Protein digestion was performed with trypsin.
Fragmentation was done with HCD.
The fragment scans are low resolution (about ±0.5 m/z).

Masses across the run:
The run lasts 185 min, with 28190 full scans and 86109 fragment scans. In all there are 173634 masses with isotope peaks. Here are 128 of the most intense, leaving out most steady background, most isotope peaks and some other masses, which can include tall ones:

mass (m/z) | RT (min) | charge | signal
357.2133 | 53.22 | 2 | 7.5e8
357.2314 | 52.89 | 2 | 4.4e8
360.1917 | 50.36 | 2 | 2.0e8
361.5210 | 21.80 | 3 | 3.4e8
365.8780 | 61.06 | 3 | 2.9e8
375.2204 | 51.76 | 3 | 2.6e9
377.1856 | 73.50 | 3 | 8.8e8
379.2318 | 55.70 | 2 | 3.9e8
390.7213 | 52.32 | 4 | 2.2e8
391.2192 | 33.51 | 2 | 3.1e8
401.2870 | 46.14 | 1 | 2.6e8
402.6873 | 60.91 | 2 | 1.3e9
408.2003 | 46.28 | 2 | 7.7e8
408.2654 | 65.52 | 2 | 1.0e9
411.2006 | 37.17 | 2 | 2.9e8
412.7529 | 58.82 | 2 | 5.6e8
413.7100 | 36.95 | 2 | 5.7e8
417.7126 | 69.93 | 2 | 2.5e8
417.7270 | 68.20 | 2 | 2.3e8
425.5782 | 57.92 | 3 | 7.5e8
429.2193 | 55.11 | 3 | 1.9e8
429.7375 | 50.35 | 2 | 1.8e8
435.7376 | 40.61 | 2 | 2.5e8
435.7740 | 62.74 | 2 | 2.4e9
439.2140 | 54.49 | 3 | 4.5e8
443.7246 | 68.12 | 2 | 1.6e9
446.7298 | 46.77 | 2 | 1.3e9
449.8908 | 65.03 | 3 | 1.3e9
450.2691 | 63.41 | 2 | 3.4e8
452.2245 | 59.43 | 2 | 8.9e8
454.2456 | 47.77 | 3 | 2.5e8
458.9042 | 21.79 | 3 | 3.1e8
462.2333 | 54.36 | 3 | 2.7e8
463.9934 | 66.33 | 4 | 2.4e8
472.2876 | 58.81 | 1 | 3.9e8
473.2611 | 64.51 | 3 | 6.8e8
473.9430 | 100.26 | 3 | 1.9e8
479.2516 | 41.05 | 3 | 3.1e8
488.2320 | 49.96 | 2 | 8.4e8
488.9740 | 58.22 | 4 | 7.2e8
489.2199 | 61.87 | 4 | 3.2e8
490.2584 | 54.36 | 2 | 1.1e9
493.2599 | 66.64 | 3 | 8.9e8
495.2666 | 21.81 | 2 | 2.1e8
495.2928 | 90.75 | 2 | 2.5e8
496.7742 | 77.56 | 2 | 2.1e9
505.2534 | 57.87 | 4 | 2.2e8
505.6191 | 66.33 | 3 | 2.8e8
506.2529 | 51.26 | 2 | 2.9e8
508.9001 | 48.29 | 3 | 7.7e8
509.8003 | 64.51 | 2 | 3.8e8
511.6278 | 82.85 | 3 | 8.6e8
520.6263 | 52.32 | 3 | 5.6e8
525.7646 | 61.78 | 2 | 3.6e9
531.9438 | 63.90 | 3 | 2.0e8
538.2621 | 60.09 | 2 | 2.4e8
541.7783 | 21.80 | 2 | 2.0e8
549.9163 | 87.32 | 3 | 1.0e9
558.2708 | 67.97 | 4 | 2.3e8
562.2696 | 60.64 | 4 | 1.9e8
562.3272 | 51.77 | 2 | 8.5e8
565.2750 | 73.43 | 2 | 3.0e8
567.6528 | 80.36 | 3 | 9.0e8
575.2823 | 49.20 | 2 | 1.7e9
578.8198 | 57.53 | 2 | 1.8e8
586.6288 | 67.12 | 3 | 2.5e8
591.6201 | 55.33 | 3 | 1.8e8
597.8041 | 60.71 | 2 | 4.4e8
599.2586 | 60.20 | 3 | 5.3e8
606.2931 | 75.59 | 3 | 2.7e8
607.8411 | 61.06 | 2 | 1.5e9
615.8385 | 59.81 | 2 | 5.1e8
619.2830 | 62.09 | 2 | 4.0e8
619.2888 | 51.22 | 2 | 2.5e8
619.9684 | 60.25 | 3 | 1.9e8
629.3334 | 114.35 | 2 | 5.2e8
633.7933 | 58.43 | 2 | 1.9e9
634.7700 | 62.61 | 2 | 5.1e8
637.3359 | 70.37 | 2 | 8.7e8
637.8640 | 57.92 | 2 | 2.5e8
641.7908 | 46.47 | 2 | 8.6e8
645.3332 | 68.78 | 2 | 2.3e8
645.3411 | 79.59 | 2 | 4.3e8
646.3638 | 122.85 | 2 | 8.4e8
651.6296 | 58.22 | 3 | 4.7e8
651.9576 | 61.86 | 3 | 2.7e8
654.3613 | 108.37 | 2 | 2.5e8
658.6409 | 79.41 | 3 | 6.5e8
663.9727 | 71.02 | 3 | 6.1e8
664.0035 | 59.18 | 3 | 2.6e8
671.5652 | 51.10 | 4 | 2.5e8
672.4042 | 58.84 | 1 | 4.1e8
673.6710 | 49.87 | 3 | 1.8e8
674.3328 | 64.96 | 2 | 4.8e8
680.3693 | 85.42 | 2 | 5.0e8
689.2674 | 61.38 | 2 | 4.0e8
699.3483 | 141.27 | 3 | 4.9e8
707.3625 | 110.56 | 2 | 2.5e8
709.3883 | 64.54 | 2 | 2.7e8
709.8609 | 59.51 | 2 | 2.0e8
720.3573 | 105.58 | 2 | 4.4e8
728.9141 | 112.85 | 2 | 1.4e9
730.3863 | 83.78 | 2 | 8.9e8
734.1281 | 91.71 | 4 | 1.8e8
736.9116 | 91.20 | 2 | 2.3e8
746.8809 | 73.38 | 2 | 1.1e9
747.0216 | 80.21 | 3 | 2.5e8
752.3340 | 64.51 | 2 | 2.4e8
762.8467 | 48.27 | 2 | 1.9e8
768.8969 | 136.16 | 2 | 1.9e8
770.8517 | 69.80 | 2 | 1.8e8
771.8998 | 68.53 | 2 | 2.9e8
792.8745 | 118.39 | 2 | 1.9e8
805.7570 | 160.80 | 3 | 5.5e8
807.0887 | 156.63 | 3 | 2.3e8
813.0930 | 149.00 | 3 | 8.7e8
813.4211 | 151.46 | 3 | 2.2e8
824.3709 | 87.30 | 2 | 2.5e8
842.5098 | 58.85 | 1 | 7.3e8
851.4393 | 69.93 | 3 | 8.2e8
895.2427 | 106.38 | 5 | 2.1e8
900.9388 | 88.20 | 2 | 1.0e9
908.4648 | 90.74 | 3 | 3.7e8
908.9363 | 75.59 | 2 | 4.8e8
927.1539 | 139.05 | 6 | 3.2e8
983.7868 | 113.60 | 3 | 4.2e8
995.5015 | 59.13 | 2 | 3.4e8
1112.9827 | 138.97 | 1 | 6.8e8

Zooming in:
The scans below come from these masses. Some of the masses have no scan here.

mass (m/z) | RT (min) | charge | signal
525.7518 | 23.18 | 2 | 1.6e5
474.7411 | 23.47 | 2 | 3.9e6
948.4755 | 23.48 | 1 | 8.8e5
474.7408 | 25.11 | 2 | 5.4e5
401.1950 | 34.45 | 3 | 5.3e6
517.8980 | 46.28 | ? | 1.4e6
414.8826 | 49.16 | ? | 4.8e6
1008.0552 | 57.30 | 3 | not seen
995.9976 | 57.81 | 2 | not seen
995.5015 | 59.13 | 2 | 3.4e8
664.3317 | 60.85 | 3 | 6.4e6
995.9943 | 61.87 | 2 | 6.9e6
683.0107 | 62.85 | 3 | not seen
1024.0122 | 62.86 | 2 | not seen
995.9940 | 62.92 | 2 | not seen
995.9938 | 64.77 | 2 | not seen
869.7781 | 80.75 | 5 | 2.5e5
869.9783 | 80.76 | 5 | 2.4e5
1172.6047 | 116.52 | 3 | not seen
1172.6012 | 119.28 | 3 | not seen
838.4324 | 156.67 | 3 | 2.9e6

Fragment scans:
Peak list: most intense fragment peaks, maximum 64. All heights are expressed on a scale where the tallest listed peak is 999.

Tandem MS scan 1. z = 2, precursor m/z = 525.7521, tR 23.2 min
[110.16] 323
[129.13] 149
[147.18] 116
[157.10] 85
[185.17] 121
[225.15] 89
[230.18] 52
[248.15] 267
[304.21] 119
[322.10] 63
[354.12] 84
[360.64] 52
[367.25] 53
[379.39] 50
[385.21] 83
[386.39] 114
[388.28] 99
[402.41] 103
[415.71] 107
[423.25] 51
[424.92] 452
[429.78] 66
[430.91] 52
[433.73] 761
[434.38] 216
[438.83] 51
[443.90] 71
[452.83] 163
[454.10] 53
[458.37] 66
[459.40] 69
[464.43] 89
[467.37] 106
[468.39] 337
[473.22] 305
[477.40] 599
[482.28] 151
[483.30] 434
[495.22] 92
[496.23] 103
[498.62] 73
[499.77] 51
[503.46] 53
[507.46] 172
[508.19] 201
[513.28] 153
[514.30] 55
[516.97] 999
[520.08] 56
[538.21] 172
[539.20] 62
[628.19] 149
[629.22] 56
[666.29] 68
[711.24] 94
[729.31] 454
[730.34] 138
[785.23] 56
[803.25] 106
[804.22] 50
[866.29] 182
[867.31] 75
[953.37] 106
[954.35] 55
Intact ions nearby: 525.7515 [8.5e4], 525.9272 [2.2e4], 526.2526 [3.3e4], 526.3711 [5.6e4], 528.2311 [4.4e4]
Ions assigned: y1 +K at 147.18; y2 +T at 248.15; y3 +H at 385.21; y4 +Q at 513.28; y5 +D at 628.19; y6 +T at 729.31; y7 +H at 866.29; y7++ at 433.73; y8 +S at 953.37; y8++ at 477.40; b2 +PS at 185.17; b3 +H at 322.10; b4 +T at 423.25; b5 +D at 538.21; b6 +Q at 666.29; b7 +H at 803.25; b7++ at 402.41; b8++ +T at 452.83; y1-H2O at 129.13; y2-H2O at 230.18; y3-H2O at 367.25; y4-H2O at 495.22; y4-NH3 at 496.23; y6-H2O at 711.24; y7-H2O++ at 424.92; y8-H2O++ at 468.39; b3-H2O at 304.21; b5-H2O at 520.08; b7-H2O at 785.23; a2 at 157.10; parent-H2O++ at 516.97; Imm-H at 110.16; y4 iso1 at 514.30; b5 iso1 at 539.20; y5 iso1 at 629.22; y6 iso1 at 730.34; b7 iso1 at 804.22; y7 iso1 at 867.31; y8 iso1 at 954.35
Candidate: PSHTDQHTK - 0.99

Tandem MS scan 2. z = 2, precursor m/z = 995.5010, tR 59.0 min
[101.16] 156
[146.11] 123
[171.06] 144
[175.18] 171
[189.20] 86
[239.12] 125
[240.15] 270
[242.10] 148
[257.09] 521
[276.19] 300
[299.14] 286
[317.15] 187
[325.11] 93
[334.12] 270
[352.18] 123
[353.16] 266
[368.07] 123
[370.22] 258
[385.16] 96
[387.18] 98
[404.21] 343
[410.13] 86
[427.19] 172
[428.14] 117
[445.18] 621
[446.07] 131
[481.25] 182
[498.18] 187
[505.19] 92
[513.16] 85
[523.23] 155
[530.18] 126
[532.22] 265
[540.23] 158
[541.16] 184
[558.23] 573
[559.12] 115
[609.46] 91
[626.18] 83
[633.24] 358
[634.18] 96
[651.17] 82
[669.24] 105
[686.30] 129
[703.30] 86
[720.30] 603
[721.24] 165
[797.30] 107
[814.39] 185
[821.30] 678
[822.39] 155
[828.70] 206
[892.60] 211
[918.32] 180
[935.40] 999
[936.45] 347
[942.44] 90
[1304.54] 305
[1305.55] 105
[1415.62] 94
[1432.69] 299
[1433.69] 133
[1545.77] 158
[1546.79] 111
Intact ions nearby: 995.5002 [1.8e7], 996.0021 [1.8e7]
Ions assigned: y1 +R at 175.18; y2 +T at 276.19; y3 +Q at 404.21; y4 +Q at 532.22; y5 +T at 633.24; y6 +S at 720.30; y7 +T at 821.30; y8 +N at 935.40; y11 +QQL at 1304.54; y12 +Q at 1432.69; y13 +L at 1545.77; b3 +STQ at 317.15; b4 +Q at 445.18; b5 +L at 558.23; b6 +Q at 686.30; b7 +Q at 814.39; b8 +Q at 942.44; y3-NH3 at 387.18; y6-NH3 at 703.30; y12-NH3 at 1415.62; y15-H2O++ at 892.60; b2-H2O at 171.06; b3-H2O at 299.14; b4-H2O at 427.19; b5-H2O at 540.23; b5-NH3 at 541.16; b6-NH3 at 669.24; b7-NH3 at 797.30; a5 at 530.18; b4 iso1 at 446.07; b5 iso1 at 559.12; y5 iso1 at 634.18; y6 iso1 at 721.24; y7 iso1 at 822.39; y8 iso1 at 936.45; y11 iso1 at 1305.55; y12 iso1 at 1433.69; y13 iso1 at 1546.79
Candidate: STQQLQQQLNTSTQQTR - 0.99

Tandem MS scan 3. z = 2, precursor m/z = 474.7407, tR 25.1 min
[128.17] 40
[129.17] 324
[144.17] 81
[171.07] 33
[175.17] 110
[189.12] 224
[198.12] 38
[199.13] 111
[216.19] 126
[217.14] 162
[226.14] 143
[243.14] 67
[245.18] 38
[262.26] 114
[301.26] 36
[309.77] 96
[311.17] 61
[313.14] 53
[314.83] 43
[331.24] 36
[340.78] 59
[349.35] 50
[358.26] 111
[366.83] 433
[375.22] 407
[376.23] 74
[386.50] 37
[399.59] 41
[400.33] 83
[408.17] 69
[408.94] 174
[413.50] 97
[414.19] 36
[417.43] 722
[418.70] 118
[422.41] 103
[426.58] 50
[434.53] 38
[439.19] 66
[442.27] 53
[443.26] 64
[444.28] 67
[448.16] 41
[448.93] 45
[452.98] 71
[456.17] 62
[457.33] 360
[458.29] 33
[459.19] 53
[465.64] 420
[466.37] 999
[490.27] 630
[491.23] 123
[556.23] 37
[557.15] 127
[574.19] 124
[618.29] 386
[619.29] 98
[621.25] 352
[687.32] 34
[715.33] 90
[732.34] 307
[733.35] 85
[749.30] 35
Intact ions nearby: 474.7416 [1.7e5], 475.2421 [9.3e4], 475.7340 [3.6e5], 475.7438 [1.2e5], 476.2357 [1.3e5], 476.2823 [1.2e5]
Ions assigned: y1 +R at 175.17; y2 +S at 262.26; y3 +I at 375.22; y4 +D at 490.27; y5 +K at 618.29; y5++ at 309.77; y6 +N at 732.34; y6++ at 366.83; y7++ +T at 417.43; b2 +DT at 217.14; b3 +N at 331.24; b4 +K at 459.19; b5 +D at 574.19; b6 +I at 687.32; y2-NH3 at 245.18; y6-NH3 at 715.33; b2-H2O at 199.13; b3-H2O at 313.14; b4-NH3 at 442.27; b5-H2O at 556.23; b5-NH3 at 557.15; a2 at 189.12; parent-H2O++ at 465.64; y3 iso1 at 376.23; y4 iso1 at 491.23; y5 iso1 at 619.29; y6 iso1 at 733.35
Candidate: DTNKDISR - 0.99

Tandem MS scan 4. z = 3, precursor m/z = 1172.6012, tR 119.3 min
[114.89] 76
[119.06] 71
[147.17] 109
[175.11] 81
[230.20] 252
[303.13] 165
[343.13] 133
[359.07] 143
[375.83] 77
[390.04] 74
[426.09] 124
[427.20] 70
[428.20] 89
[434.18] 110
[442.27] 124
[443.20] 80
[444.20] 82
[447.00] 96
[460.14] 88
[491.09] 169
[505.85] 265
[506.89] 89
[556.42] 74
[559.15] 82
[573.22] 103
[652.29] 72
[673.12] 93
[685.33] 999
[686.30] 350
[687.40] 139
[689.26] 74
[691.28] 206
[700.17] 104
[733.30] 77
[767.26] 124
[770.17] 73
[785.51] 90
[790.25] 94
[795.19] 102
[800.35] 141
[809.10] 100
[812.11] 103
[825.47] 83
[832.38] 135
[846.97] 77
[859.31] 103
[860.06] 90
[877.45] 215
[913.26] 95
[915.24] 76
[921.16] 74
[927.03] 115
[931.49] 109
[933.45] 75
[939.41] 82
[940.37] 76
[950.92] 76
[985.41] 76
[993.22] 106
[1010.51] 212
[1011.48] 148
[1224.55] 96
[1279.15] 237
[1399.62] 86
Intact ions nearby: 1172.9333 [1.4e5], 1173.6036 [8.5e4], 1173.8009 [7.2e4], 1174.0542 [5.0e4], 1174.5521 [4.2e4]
Ions assigned: y1 +R at 175.11; y6 at 685.33; y6++ at 343.13; y7 +D at 800.35; y9 +PL at 1010.51; y9++ at 505.85; y10++ +T at 556.42; y11 +I at 1224.55; y19++ at 985.41; y24++ at 1279.15; b2 +TQ at 230.20; b3 +E at 359.07; b4 +T at 460.14; b7 +MLQ at 832.38; b12 at 1399.62; b5-H2O at 573.22; y6 iso1 at 686.30; y9 iso1 at 1011.48
Candidate: TQETMLQQRPSVFQGTN(+0.98)GTSVITPLDPTAQLR - 0.75; alternatively TQETMLQQRPSVFQGTNGTSVITPLDPTAQLR with an M+1 precursor - 0.15; alternatively TQETMLQQRPSVFQ(+0.98)GTNGTSVITPLDPTAQLR - 0.10

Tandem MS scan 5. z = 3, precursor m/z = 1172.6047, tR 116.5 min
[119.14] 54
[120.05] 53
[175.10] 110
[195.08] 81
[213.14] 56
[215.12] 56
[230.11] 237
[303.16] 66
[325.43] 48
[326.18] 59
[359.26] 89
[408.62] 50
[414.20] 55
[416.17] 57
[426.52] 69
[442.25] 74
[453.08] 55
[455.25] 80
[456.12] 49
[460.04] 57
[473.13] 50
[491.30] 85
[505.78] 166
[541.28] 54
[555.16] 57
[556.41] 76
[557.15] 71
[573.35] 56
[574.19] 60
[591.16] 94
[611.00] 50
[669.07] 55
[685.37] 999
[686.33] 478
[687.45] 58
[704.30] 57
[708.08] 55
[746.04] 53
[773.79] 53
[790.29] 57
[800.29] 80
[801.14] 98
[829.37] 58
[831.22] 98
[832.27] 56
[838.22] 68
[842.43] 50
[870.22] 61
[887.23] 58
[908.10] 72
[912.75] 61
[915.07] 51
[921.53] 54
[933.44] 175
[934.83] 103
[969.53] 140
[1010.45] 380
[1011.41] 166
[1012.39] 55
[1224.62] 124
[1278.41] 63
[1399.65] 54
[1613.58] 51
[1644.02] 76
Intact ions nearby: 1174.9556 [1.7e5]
Ions assigned: y1 +R at 175.10; y3 +QL at 416.17; y6 +PTA at 685.37; y7 +D at 800.29; y9 +PL at 1010.45; y9++ at 505.78; y10++ +T at 556.41; y11 +I at 1224.62; y16++ at 842.43; y24++ at 1278.41; b2 +TQ at 230.11; b3 +E at 359.26; b4 +T at 460.04; b5 +M at 591.16; b6 +L at 704.30; b12 at 1399.65; b13++ +F at 773.79; y27-H2O+++ at 969.53; b5-NH3 at 574.19; y6 iso1 at 686.33; y9 iso1 at 1011.41
Candidate: TQETMLQQRPSVFQGTNGTSVITPLDPTAQLR with an M+1 precursor - 0.85; alternatively anything else - 0.15

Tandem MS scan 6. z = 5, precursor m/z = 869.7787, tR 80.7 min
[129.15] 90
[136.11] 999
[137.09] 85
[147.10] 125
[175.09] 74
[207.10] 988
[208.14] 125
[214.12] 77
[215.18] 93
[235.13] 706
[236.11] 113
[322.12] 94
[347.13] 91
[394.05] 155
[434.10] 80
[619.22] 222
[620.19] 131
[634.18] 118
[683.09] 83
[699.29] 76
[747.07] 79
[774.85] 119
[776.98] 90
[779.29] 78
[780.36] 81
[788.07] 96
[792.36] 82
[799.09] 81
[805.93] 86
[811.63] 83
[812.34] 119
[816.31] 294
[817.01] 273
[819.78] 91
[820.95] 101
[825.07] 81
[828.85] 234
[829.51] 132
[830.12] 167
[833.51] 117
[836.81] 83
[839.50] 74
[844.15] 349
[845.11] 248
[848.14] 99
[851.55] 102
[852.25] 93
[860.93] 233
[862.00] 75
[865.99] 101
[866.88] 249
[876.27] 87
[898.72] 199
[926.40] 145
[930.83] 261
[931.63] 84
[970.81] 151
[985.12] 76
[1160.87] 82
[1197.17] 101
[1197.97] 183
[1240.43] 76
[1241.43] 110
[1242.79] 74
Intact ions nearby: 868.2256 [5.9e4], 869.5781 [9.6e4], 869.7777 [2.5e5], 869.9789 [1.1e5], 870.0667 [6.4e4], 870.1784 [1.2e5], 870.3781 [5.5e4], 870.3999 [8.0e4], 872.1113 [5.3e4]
Ions assigned: y1 +K at 147.10; y3 +SC(+57.02) at 394.05; y6 +PGA at 619.22; y7 +C(+57.02) at 779.29; y8 +P at 876.27; y31+++ at 1240.43; b2 +YA at 235.13; b3 +S at 322.12; b17++ at 930.83; y1-H2O at 129.15; a2 at 207.10; y20+++ or b15-H2O++ at 828.85; y14++ or b22+++ at 844.15; parent-H2O^5 at 865.99; Imm-Y at 136.11
Candidate: YASSGC(+57.02)EITLPHTEKADHEELC(+57.02)EFRPYSC(+57.02)PC(+57.02)PGASC(+57.02)K with an M+1 precursor - 0.90

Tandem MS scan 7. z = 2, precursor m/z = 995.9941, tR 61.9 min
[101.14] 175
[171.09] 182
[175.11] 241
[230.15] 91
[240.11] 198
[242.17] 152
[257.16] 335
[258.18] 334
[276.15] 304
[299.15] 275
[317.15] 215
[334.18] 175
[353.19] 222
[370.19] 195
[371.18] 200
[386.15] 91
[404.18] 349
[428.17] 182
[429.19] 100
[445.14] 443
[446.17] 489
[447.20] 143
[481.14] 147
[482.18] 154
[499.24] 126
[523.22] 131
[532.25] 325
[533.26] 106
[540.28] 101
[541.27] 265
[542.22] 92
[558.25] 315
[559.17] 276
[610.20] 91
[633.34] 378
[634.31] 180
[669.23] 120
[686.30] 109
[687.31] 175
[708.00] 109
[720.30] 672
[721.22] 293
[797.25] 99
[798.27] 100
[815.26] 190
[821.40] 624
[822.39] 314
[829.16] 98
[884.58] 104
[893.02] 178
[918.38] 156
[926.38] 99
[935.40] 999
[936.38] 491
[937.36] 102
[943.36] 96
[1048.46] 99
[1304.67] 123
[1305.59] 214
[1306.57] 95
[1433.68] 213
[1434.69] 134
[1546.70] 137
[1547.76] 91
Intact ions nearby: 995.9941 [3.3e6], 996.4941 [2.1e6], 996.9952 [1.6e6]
Ions assigned: y1 +R at 175.11; y2 +T at 276.15; y3 +Q at 404.18; y4 +Q at 532.25; y5 +T at 633.34; y6 +S at 720.30; y7 +T at 821.40; y8 +N at 935.40; y9 +L at 1048.46; y11 +QQ at 1304.67; y12 +Q(+0.98) at 1433.68; y13 +L at 1546.70; b3 +STQ at 317.15; b4 +Q at 445.14; b5 +L at 558.25; b6 +Q(+0.98) at 687.31; b7 +Q at 815.26; b8 +Q at 943.36; y3-H2O at 386.15; y8-NH3 at 918.38; b2-H2O at 171.09; b3-H2O at 299.15; b4-NH3 at 428.17; b5-H2O at 540.28; b5-NH3 at 541.27; b6-H2O at 669.23; b7-NH3 at 798.27; b8-NH3 at 926.38; y4 iso1 at 533.26; b5-NH3 iso1 at 542.22; y5 iso1 at 634.31; y6 iso1 at 721.22; y7 iso1 at 822.39; y8 iso1 at 936.38; y12 iso1 at 1434.69; y13 iso1 at 1547.76
Candidate: STQQLQ(+0.98)QQLNTSTQQTR - 0.45; alternatively STQQLQQ(+0.98)QLNTSTQQTR - 0.45

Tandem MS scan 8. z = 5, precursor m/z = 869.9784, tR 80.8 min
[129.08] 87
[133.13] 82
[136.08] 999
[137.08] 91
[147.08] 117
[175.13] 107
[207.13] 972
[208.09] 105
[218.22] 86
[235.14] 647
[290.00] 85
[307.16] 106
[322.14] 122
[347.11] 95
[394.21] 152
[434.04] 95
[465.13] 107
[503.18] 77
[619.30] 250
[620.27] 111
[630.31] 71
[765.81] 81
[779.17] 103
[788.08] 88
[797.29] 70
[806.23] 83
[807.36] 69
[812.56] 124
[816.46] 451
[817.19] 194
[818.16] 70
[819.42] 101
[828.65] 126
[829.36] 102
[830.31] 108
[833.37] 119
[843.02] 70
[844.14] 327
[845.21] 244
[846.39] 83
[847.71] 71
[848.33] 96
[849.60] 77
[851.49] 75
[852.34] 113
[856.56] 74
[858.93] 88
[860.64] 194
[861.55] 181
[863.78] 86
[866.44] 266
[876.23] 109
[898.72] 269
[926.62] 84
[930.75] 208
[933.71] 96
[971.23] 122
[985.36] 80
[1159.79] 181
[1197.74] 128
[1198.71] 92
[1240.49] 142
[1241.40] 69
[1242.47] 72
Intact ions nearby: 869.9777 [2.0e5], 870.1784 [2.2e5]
Ions assigned: y1 +K at 147.08; y2 +C(+57.02) at 307.16; y3 +S at 394.21; y4 +A at 465.13; y6 +PG at 619.30; y8 +PC(+57.02) at 876.23; y20++ at 1242.47; y23+++ +KAD at 933.71; y29+++ at 1159.79; y31+++ +EI at 1240.49; b2 +YA at 235.14; b3 +S at 322.14; y1-H2O at 129.08; a2 at 207.13; y14++ or b22+++ at 844.14; Imm-Y at 136.08; y6 iso1 at 620.27
Candidate: YASSGC(+57.02)EITLPHTEKADHEELC(+57.02)EFRPYSC(+57.02)PC(+57.02)PGASC(+57.02)K with an M+2 precursor - 0.90

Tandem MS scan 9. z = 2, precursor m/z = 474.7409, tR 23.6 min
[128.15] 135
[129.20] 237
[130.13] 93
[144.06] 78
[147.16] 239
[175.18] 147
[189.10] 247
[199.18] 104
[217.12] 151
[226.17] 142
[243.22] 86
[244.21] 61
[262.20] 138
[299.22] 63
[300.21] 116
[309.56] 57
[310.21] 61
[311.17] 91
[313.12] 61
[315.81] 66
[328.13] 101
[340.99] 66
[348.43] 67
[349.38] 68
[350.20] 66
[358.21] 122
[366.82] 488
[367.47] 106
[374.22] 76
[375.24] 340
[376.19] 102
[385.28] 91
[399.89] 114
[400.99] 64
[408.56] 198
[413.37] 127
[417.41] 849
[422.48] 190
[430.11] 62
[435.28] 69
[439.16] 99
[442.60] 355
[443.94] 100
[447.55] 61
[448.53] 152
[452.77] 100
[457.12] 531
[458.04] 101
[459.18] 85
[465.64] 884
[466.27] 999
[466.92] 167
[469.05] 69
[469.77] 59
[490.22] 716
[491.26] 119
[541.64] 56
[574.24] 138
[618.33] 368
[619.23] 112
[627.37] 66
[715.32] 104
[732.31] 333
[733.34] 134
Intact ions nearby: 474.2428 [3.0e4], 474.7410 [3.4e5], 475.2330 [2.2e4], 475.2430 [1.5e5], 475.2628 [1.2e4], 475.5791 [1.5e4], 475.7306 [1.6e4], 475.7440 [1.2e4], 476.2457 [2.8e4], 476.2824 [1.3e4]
The same precursor as scan 3. The peaks in common include scan 3's y1, y2, y3, y4, y5, y6, y6++ and y7++.
Ions assigned: y1 +R at 175.18; y2 +S at 262.20; y3 +I at 375.24; y4 +D at 490.22; y5 +K at 618.33; y6 +N at 732.31; y6++ at 366.82; y7++ +T at 417.41; b2 +DT at 217.12; b5 +NKD at 574.24; y3-NH3 at 358.21; y6-NH3 at 715.32; b3-H2O at 313.12; a2 at 189.10; parent-H2O++ at 465.64; y3 iso1 at 376.19; y4 iso1 at 491.26; y5 iso1 at 619.23; y6 iso1 at 733.34
Candidate: DTNKDISR - 0.99

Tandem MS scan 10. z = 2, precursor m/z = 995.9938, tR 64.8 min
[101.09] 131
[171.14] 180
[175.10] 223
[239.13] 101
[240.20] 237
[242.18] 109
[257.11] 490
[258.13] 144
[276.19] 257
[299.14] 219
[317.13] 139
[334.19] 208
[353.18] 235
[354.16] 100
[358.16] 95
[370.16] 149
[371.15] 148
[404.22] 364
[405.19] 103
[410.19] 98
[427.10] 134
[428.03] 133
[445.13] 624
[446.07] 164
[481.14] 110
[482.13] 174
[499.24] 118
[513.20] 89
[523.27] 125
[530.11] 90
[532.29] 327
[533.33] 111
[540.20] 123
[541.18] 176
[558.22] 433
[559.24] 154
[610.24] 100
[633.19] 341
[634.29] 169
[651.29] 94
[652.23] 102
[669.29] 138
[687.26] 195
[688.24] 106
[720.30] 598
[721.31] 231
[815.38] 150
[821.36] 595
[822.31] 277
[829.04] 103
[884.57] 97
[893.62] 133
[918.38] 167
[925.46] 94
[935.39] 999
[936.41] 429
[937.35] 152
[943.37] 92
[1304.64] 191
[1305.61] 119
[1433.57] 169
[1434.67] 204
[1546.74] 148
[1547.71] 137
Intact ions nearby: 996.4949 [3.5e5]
Relative to scan 2, the neutral mass is about 0.99 Da heavier. The peaks in common include that scan's y2, y3, y4, y5, y6, y7, y8 and y11.
Ions assigned: y1 +R at 175.10; y2 +T at 276.19; y3 +Q at 404.22; y4 +Q at 532.29; y5 +T at 633.19; y6 +S at 720.30; y7 +T at 821.36; y8 +N at 935.39; y11 +QQL at 1304.64; y12 +Q(+0.98) at 1433.57; y13 +L at 1546.74; b3 +STQ at 317.13; b4 +Q at 445.13; b5 +L at 558.22; b6 +Q(+0.98) at 687.26; b7 +Q at 815.38; b8 +Q at 943.37; y8-NH3 at 918.38; y14-H2O++ at 829.04; b2-H2O at 171.14; b3-H2O at 299.14; b4-H2O at 427.10; b5-H2O at 540.20; b5-NH3 at 541.18; b6-H2O at 669.29; b8-H2O at 925.46; y3 iso1 at 405.19; b4 iso1 at 446.07; y4 iso1 at 533.33; b5 iso1 at 559.24; y5 iso1 at 634.29; b6 iso1 at 688.24; y6 iso1 at 721.31; y7 iso1 at 822.31; y8 iso1 at 936.41; y11 iso1 at 1305.61; y13 iso1 at 1547.71
Candidate: STQQLQ(+0.98)QQLNTSTQQTR - 0.90; alternatively STQQLQQ(+0.98)QLNTSTQQTR - 0.05

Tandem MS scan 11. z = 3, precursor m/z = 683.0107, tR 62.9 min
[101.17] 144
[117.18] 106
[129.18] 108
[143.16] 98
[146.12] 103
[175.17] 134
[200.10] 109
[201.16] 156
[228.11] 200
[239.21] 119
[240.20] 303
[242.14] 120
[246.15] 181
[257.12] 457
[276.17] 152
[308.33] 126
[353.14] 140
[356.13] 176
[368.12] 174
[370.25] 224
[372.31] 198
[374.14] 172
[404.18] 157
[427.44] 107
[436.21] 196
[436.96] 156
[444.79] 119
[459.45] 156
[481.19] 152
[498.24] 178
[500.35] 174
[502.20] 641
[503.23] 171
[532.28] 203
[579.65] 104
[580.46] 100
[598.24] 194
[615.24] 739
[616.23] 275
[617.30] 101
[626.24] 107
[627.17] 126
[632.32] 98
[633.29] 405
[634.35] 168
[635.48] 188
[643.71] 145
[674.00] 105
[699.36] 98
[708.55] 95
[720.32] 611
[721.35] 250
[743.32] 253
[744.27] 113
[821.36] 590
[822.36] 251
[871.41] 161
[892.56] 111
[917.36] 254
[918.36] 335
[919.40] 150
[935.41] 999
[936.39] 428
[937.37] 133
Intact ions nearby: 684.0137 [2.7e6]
Relative to scan 2, this peptide measures about 57.02 Da heavier. The peaks in common include that scan's y1, y2, y3, y4, y5, y6, y7 and y8. Shifted by that mass: that scan's b3 to 374.14, b4 to 502.20, b5 to 615.24, b6 to 743.32, b7 to 871.41.
Ions assigned: y1 +R at 175.17; y2 +T at 276.17; y3 +Q at 404.18; y4 +Q at 532.28; y5 +T at 633.29; y6 +S at 720.32; y7 +T at 821.36; y8 +N at 935.41; b2 +(+57.02)-ST at 246.15; b3 +Q at 374.14; b4 +Q at 502.20; b5 +L at 615.24; b6 +Q at 743.32; b7 +Q at 871.41; b8++ +Q at 500.35; b2-H2O at 228.11; b3-H2O at 356.13; b5-NH3 at 598.24; b4 iso1 at 503.23; y5 iso1 at 634.35; y6 iso1 at 721.35; b6 iso1 at 744.27; y8 iso1 at 936.39
Candidate: (+57.02)-STQQLQQQLNTSTQQTR - 0.70; alternatively anything else - 0.30

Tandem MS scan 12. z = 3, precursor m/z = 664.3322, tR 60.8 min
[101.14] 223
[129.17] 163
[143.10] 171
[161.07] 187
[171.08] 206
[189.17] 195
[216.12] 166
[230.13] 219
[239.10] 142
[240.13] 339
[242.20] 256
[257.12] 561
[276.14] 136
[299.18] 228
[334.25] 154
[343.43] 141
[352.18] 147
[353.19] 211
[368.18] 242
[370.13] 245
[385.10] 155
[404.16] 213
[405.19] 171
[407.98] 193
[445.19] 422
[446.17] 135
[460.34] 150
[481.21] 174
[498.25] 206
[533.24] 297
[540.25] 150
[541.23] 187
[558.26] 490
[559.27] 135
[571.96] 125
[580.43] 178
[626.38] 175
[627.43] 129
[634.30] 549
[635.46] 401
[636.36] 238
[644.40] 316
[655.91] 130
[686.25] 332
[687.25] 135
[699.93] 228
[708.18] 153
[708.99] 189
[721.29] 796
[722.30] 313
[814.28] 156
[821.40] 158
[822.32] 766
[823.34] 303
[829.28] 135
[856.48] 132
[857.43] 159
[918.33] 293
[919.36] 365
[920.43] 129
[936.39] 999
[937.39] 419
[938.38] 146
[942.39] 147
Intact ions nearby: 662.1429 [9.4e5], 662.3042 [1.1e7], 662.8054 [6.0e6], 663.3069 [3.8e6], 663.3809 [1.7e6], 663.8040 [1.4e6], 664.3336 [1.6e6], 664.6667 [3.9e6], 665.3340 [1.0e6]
Ions assigned: y2 +TR at 276.14; y3 +Q at 404.16; y4 +Q(+0.98) at 533.24; y5 +T at 634.30; y6 +S at 721.29; y7 +T at 822.32; y8 +N at 936.39; b2 +ST at 189.17; b4 +QQ at 445.19; b5 +L at 558.26; b6 +Q at 686.25; b7 +Q at 814.28; b8 +Q at 942.39; b2-H2O at 171.08; b5-H2O at 540.25; b5-NH3 at 541.23; a2 at 161.07; b4 iso1 at 446.17; b5 iso1 at 559.27; b6 iso1 at 687.25; y6 iso1 at 722.30; y7 iso1 at 823.34; y8 iso1 at 937.39
Candidate: STQQLQQQLNTSTQ(+0.98)QTR - 0.50; alternatively STQQLQQQLNTSTQQ(+0.98)TR - 0.50

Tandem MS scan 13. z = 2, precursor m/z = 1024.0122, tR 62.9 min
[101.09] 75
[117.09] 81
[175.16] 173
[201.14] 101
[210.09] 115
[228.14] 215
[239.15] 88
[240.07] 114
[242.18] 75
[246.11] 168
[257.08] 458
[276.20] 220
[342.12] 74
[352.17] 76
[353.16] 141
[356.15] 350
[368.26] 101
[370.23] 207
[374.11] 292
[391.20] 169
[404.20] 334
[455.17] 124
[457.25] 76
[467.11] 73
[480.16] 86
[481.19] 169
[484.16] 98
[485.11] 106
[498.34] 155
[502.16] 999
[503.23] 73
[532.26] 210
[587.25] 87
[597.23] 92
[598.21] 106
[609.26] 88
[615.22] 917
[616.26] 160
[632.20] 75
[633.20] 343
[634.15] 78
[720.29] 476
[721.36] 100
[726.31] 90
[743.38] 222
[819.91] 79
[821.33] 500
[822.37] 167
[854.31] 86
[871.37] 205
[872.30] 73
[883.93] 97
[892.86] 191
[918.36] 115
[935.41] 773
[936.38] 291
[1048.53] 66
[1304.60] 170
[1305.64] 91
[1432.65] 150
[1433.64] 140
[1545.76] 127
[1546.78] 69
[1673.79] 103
Compared with scan 2, the neutral mass is about 57.02 Da heavier. The peaks in common include that scan's y4, y5, y6, y7, y8, y11, y12 and y13. Moved by the same mass: that scan's b3 to 374.11, b4 to 502.16, b5 to 615.22, b6 to 743.38, b7 to 871.37.
Ions assigned: y1 +R at 175.16; y2 +T at 276.20; y3 +Q at 404.20; y4 +Q at 532.26; y5 +T at 633.20; y6 +S at 720.29; y7 +T at 821.33; y8 +N at 935.41; y9 +L at 1048.53; y11 +QQ at 1304.60; y12 +Q at 1432.65; y13 +L at 1545.76; y14 +Q at 1673.79; b2 +(+57.02)-ST at 246.11; b3 +Q at 374.11; b4 +Q at 502.16; b5 +L at 615.22; b6 +Q at 743.38; b7 +Q at 871.37; y8-NH3 at 918.36; b2-H2O at 228.14; b3-H2O at 356.15; b4-H2O at 484.16; b4-NH3 at 485.11; b5-H2O at 597.23; b5-NH3 at 598.21; b6-NH3 at 726.31; b7-NH3 at 854.31; a1 at 117.09; a5 at 587.25; b4 iso1 at 503.23; y5 iso1 at 634.15; y6 iso1 at 721.36; y7 iso1 at 822.37; b7 iso1 at 872.30; y8 iso1 at 936.38; y11 iso1 at 1305.64; y12 iso1 at 1433.64; y13 iso1 at 1546.78
Candidate: (+57.02)-STQQLQQQLNTSTQQTR - 0.70; alternatively anything else - 0.30

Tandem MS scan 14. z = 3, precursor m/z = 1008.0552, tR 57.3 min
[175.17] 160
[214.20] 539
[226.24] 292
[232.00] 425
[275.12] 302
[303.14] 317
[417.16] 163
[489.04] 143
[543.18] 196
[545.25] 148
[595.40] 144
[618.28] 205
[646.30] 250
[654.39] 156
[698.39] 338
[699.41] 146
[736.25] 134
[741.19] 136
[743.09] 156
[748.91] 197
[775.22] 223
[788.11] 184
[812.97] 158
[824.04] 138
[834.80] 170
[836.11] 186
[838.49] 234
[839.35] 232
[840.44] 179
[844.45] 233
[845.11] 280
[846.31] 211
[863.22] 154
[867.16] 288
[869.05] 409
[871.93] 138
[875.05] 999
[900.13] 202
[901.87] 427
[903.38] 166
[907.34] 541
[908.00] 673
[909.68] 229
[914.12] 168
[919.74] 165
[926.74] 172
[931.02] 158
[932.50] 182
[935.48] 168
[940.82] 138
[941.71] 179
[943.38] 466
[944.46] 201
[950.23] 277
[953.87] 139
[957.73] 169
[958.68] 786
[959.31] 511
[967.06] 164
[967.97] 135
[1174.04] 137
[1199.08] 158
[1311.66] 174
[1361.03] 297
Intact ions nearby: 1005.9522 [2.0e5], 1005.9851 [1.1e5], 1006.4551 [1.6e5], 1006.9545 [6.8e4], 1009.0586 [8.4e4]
Ions assigned: y3 +KNR at 417.16; y6 +GGD at 646.30; y7 +E at 775.22; y11++ at 595.40; y15++ at 836.11; y24+++ at 875.05; y27+++ +GAP at 950.23; b3 +SSG at 232.00; b4 +A at 303.14; b9 at 845.11; y23-H3PO4++ at 1199.08; y1 or b2 at 175.17; y25+++ or y16-H2O++ at 907.34; b19-H2O++ or y17-H2O++ at 957.73; y17++ or b19++ at 967.06; y25-H3PO4++ or y24++ at 1311.66
Candidate: SSGAPQDSDSSATC(+57.02)S(+79.97)ADEVDEAEGGDKNR - 0.55; alternatively SSGAPQDSDSS(+79.97)ATC(+57.02)SADEVDEAEGGDKNR - 0.10; alternatively SSGAPQDSDS(+79.97)SATC(+57.02)SADEVDEAEGGDKNR - 0.10; alternatively SSGAPQDS(+79.97)DSSATC(+57.02)SADEVDEAEGGDKNR - 0.05; alternatively anything else - 0.20

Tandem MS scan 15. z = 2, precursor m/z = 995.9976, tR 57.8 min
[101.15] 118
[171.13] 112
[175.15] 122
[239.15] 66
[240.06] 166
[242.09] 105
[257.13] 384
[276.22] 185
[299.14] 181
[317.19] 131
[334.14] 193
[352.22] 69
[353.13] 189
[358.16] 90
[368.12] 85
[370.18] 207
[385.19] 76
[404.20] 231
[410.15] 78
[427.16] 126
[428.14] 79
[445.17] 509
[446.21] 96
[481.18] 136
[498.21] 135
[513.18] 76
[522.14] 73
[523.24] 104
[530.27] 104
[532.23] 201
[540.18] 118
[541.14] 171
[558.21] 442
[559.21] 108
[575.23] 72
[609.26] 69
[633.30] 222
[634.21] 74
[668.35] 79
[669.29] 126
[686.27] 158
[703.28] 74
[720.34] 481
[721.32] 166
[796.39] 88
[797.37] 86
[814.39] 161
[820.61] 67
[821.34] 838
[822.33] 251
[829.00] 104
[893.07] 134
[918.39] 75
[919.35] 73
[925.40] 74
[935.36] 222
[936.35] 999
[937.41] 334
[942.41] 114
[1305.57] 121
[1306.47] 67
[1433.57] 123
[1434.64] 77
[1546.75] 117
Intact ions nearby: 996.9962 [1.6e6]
The same precursor as scan 10, but 7 min earlier. A modification may sit on another residue here, which would move the fragments between the two sites. Shared peaks include scan 10's y2, y3, y4, y5, y6, y7, y12 and y13.
Ions assigned: y1 +R at 175.15; y2 +T at 276.22; y3 +Q at 404.20; y4 +Q at 532.23; y5 +T at 633.30; y6 +S at 720.34; y7 +T at 821.34; y8 +N(+0.98) at 936.35; y11 +QQL at 1305.57; y12 +Q at 1433.57; y13 +L at 1546.75; b3 +STQ at 317.19; b4 +Q at 445.17; b5 +L at 558.21; b6 +Q at 686.27; b7 +Q at 814.39; b8 +Q at 942.41; y6-NH3 at 703.28; y8-H2O at 918.39; y14-H2O++ at 829.00; y15-H2O++ at 893.07; b2-H2O at 171.13; b3-H2O at 299.14; b4-H2O at 427.16; b5-H2O at 540.18; b5-NH3 at 541.14; b6-H2O at 668.35; b6-NH3 at 669.29; b7-H2O at 796.39; b8-NH3 at 925.40; a5 at 530.27; b4 iso1 at 446.21; b5 iso1 at 559.21; y5 iso1 at 634.21; y6 iso1 at 721.32; y7 iso1 at 822.33; y8 iso1 at 937.41; y11 iso1 at 1306.47; y12 iso1 at 1434.64
Candidate: STQQLQQQLN(+0.98)TSTQQTR - 0.90

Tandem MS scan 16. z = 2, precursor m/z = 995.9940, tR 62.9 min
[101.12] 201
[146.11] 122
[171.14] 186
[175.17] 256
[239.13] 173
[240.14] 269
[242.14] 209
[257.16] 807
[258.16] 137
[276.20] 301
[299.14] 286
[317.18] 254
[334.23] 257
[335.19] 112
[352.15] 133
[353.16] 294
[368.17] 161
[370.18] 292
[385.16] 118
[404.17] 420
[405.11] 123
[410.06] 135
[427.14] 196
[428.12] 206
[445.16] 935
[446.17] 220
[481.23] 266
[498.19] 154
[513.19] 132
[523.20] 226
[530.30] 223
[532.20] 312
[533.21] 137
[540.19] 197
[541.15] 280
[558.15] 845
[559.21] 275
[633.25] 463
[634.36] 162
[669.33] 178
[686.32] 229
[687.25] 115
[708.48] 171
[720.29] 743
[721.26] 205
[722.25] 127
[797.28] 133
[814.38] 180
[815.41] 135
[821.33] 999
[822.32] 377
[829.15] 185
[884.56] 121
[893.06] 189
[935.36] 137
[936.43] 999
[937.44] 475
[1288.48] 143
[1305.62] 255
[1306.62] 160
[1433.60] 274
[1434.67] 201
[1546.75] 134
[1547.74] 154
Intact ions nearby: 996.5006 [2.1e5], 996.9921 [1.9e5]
Same precursor as scan 10, but 2 min earlier. A modification may sit on another residue here, which would move the fragments between the two sites. The peaks in common include that scan's y2, y3, y4, y5, y6, y7, y12 and y13.
Ions assigned: y1 +R at 175.17; y2 +T at 276.20; y3 +Q at 404.17; y4 +Q at 532.20; y5 +T at 633.25; y6 +S at 720.29; y7 +T at 821.33; y8 +N(+0.98) at 936.43; y11 +QQL at 1305.62; y12 +Q at 1433.60; y13 +L at 1546.75; b3 +STQ at 317.18; b4 +Q at 445.16; b5 +L at 558.15; b6 +Q at 686.32; b7 +Q at 814.38; y12-H2O++ at 708.48; y15-H2O++ at 893.06; b2-H2O at 171.14; b3-H2O at 299.14; b4-H2O at 427.14; b4-NH3 at 428.12; b5-H2O at 540.19; b5-NH3 at 541.15; b6-NH3 at 669.33; b7-NH3 at 797.28; a5 at 530.30; y3 iso1 at 405.11; b4 iso1 at 446.17; y4 iso1 at 533.21; b5 iso1 at 559.21; y5 iso1 at 634.36; b6 iso1 at 687.25; y6 iso1 at 721.26; y7 iso1 at 822.32; y8 iso1 at 937.44; y11 iso1 at 1306.62; y12 iso1 at 1434.67; y13 iso1 at 1547.74
Candidate: STQQLQQQLN(+0.98)TSTQQTR - 0.50; alternatively STQQLQQQLNTSTQ(+0.98)QTR - 0.20; alternatively STQQLQQQLNTSTQQ(+0.98)TR - 0.15

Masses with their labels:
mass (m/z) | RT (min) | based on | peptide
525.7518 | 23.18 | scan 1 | PSHTDQHTK
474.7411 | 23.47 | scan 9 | DTNKDISR
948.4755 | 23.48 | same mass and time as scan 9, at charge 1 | DTNKDISR
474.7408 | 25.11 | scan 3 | DTNKDISR
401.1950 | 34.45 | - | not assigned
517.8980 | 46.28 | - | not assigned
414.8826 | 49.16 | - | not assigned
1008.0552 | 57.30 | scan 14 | SSGAPQDSDSSATC(+57.02)S(+79.97)ADEVDEAEGGDKNR (uncertain)
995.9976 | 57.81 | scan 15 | STQQLQQQLN(+0.98)TSTQQTR
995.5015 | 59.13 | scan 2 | STQQLQQQLNTSTQQTR
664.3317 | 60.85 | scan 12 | STQQLQQQLNTSTQ(+0.98)QTR (site uncertain)
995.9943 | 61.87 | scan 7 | STQQLQ(+0.98)QQLNTSTQQTR (site uncertain)
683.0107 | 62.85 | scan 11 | (+57.02)-STQQLQQQLNTSTQQTR (uncertain)
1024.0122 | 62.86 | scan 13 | (+57.02)-STQQLQQQLNTSTQQTR (uncertain)
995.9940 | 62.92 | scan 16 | STQQLQQQLN(+0.98)TSTQQTR (site uncertain)
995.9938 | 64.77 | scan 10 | STQQLQ(+0.98)QQLNTSTQQTR (site uncertain)
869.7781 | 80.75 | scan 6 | YASSGC(+57.02)EITLPHTEKADHEELC(+57.02)EFRPYSC(+57.02)PC(+57.02)PGASC(+57.02)K with an M+1 precursor
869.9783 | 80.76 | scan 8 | YASSGC(+57.02)EITLPHTEKADHEELC(+57.02)EFRPYSC(+57.02)PC(+57.02)PGASC(+57.02)K with an M+2 precursor
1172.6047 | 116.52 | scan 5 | TQETMLQQRPSVFQGTNGTSVITPLDPTAQLR with an M+1 precursor
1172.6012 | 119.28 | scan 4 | TQETMLQQRPSVFQGTN(+0.98)GTSVITPLDPTAQLR (modification uncertain)
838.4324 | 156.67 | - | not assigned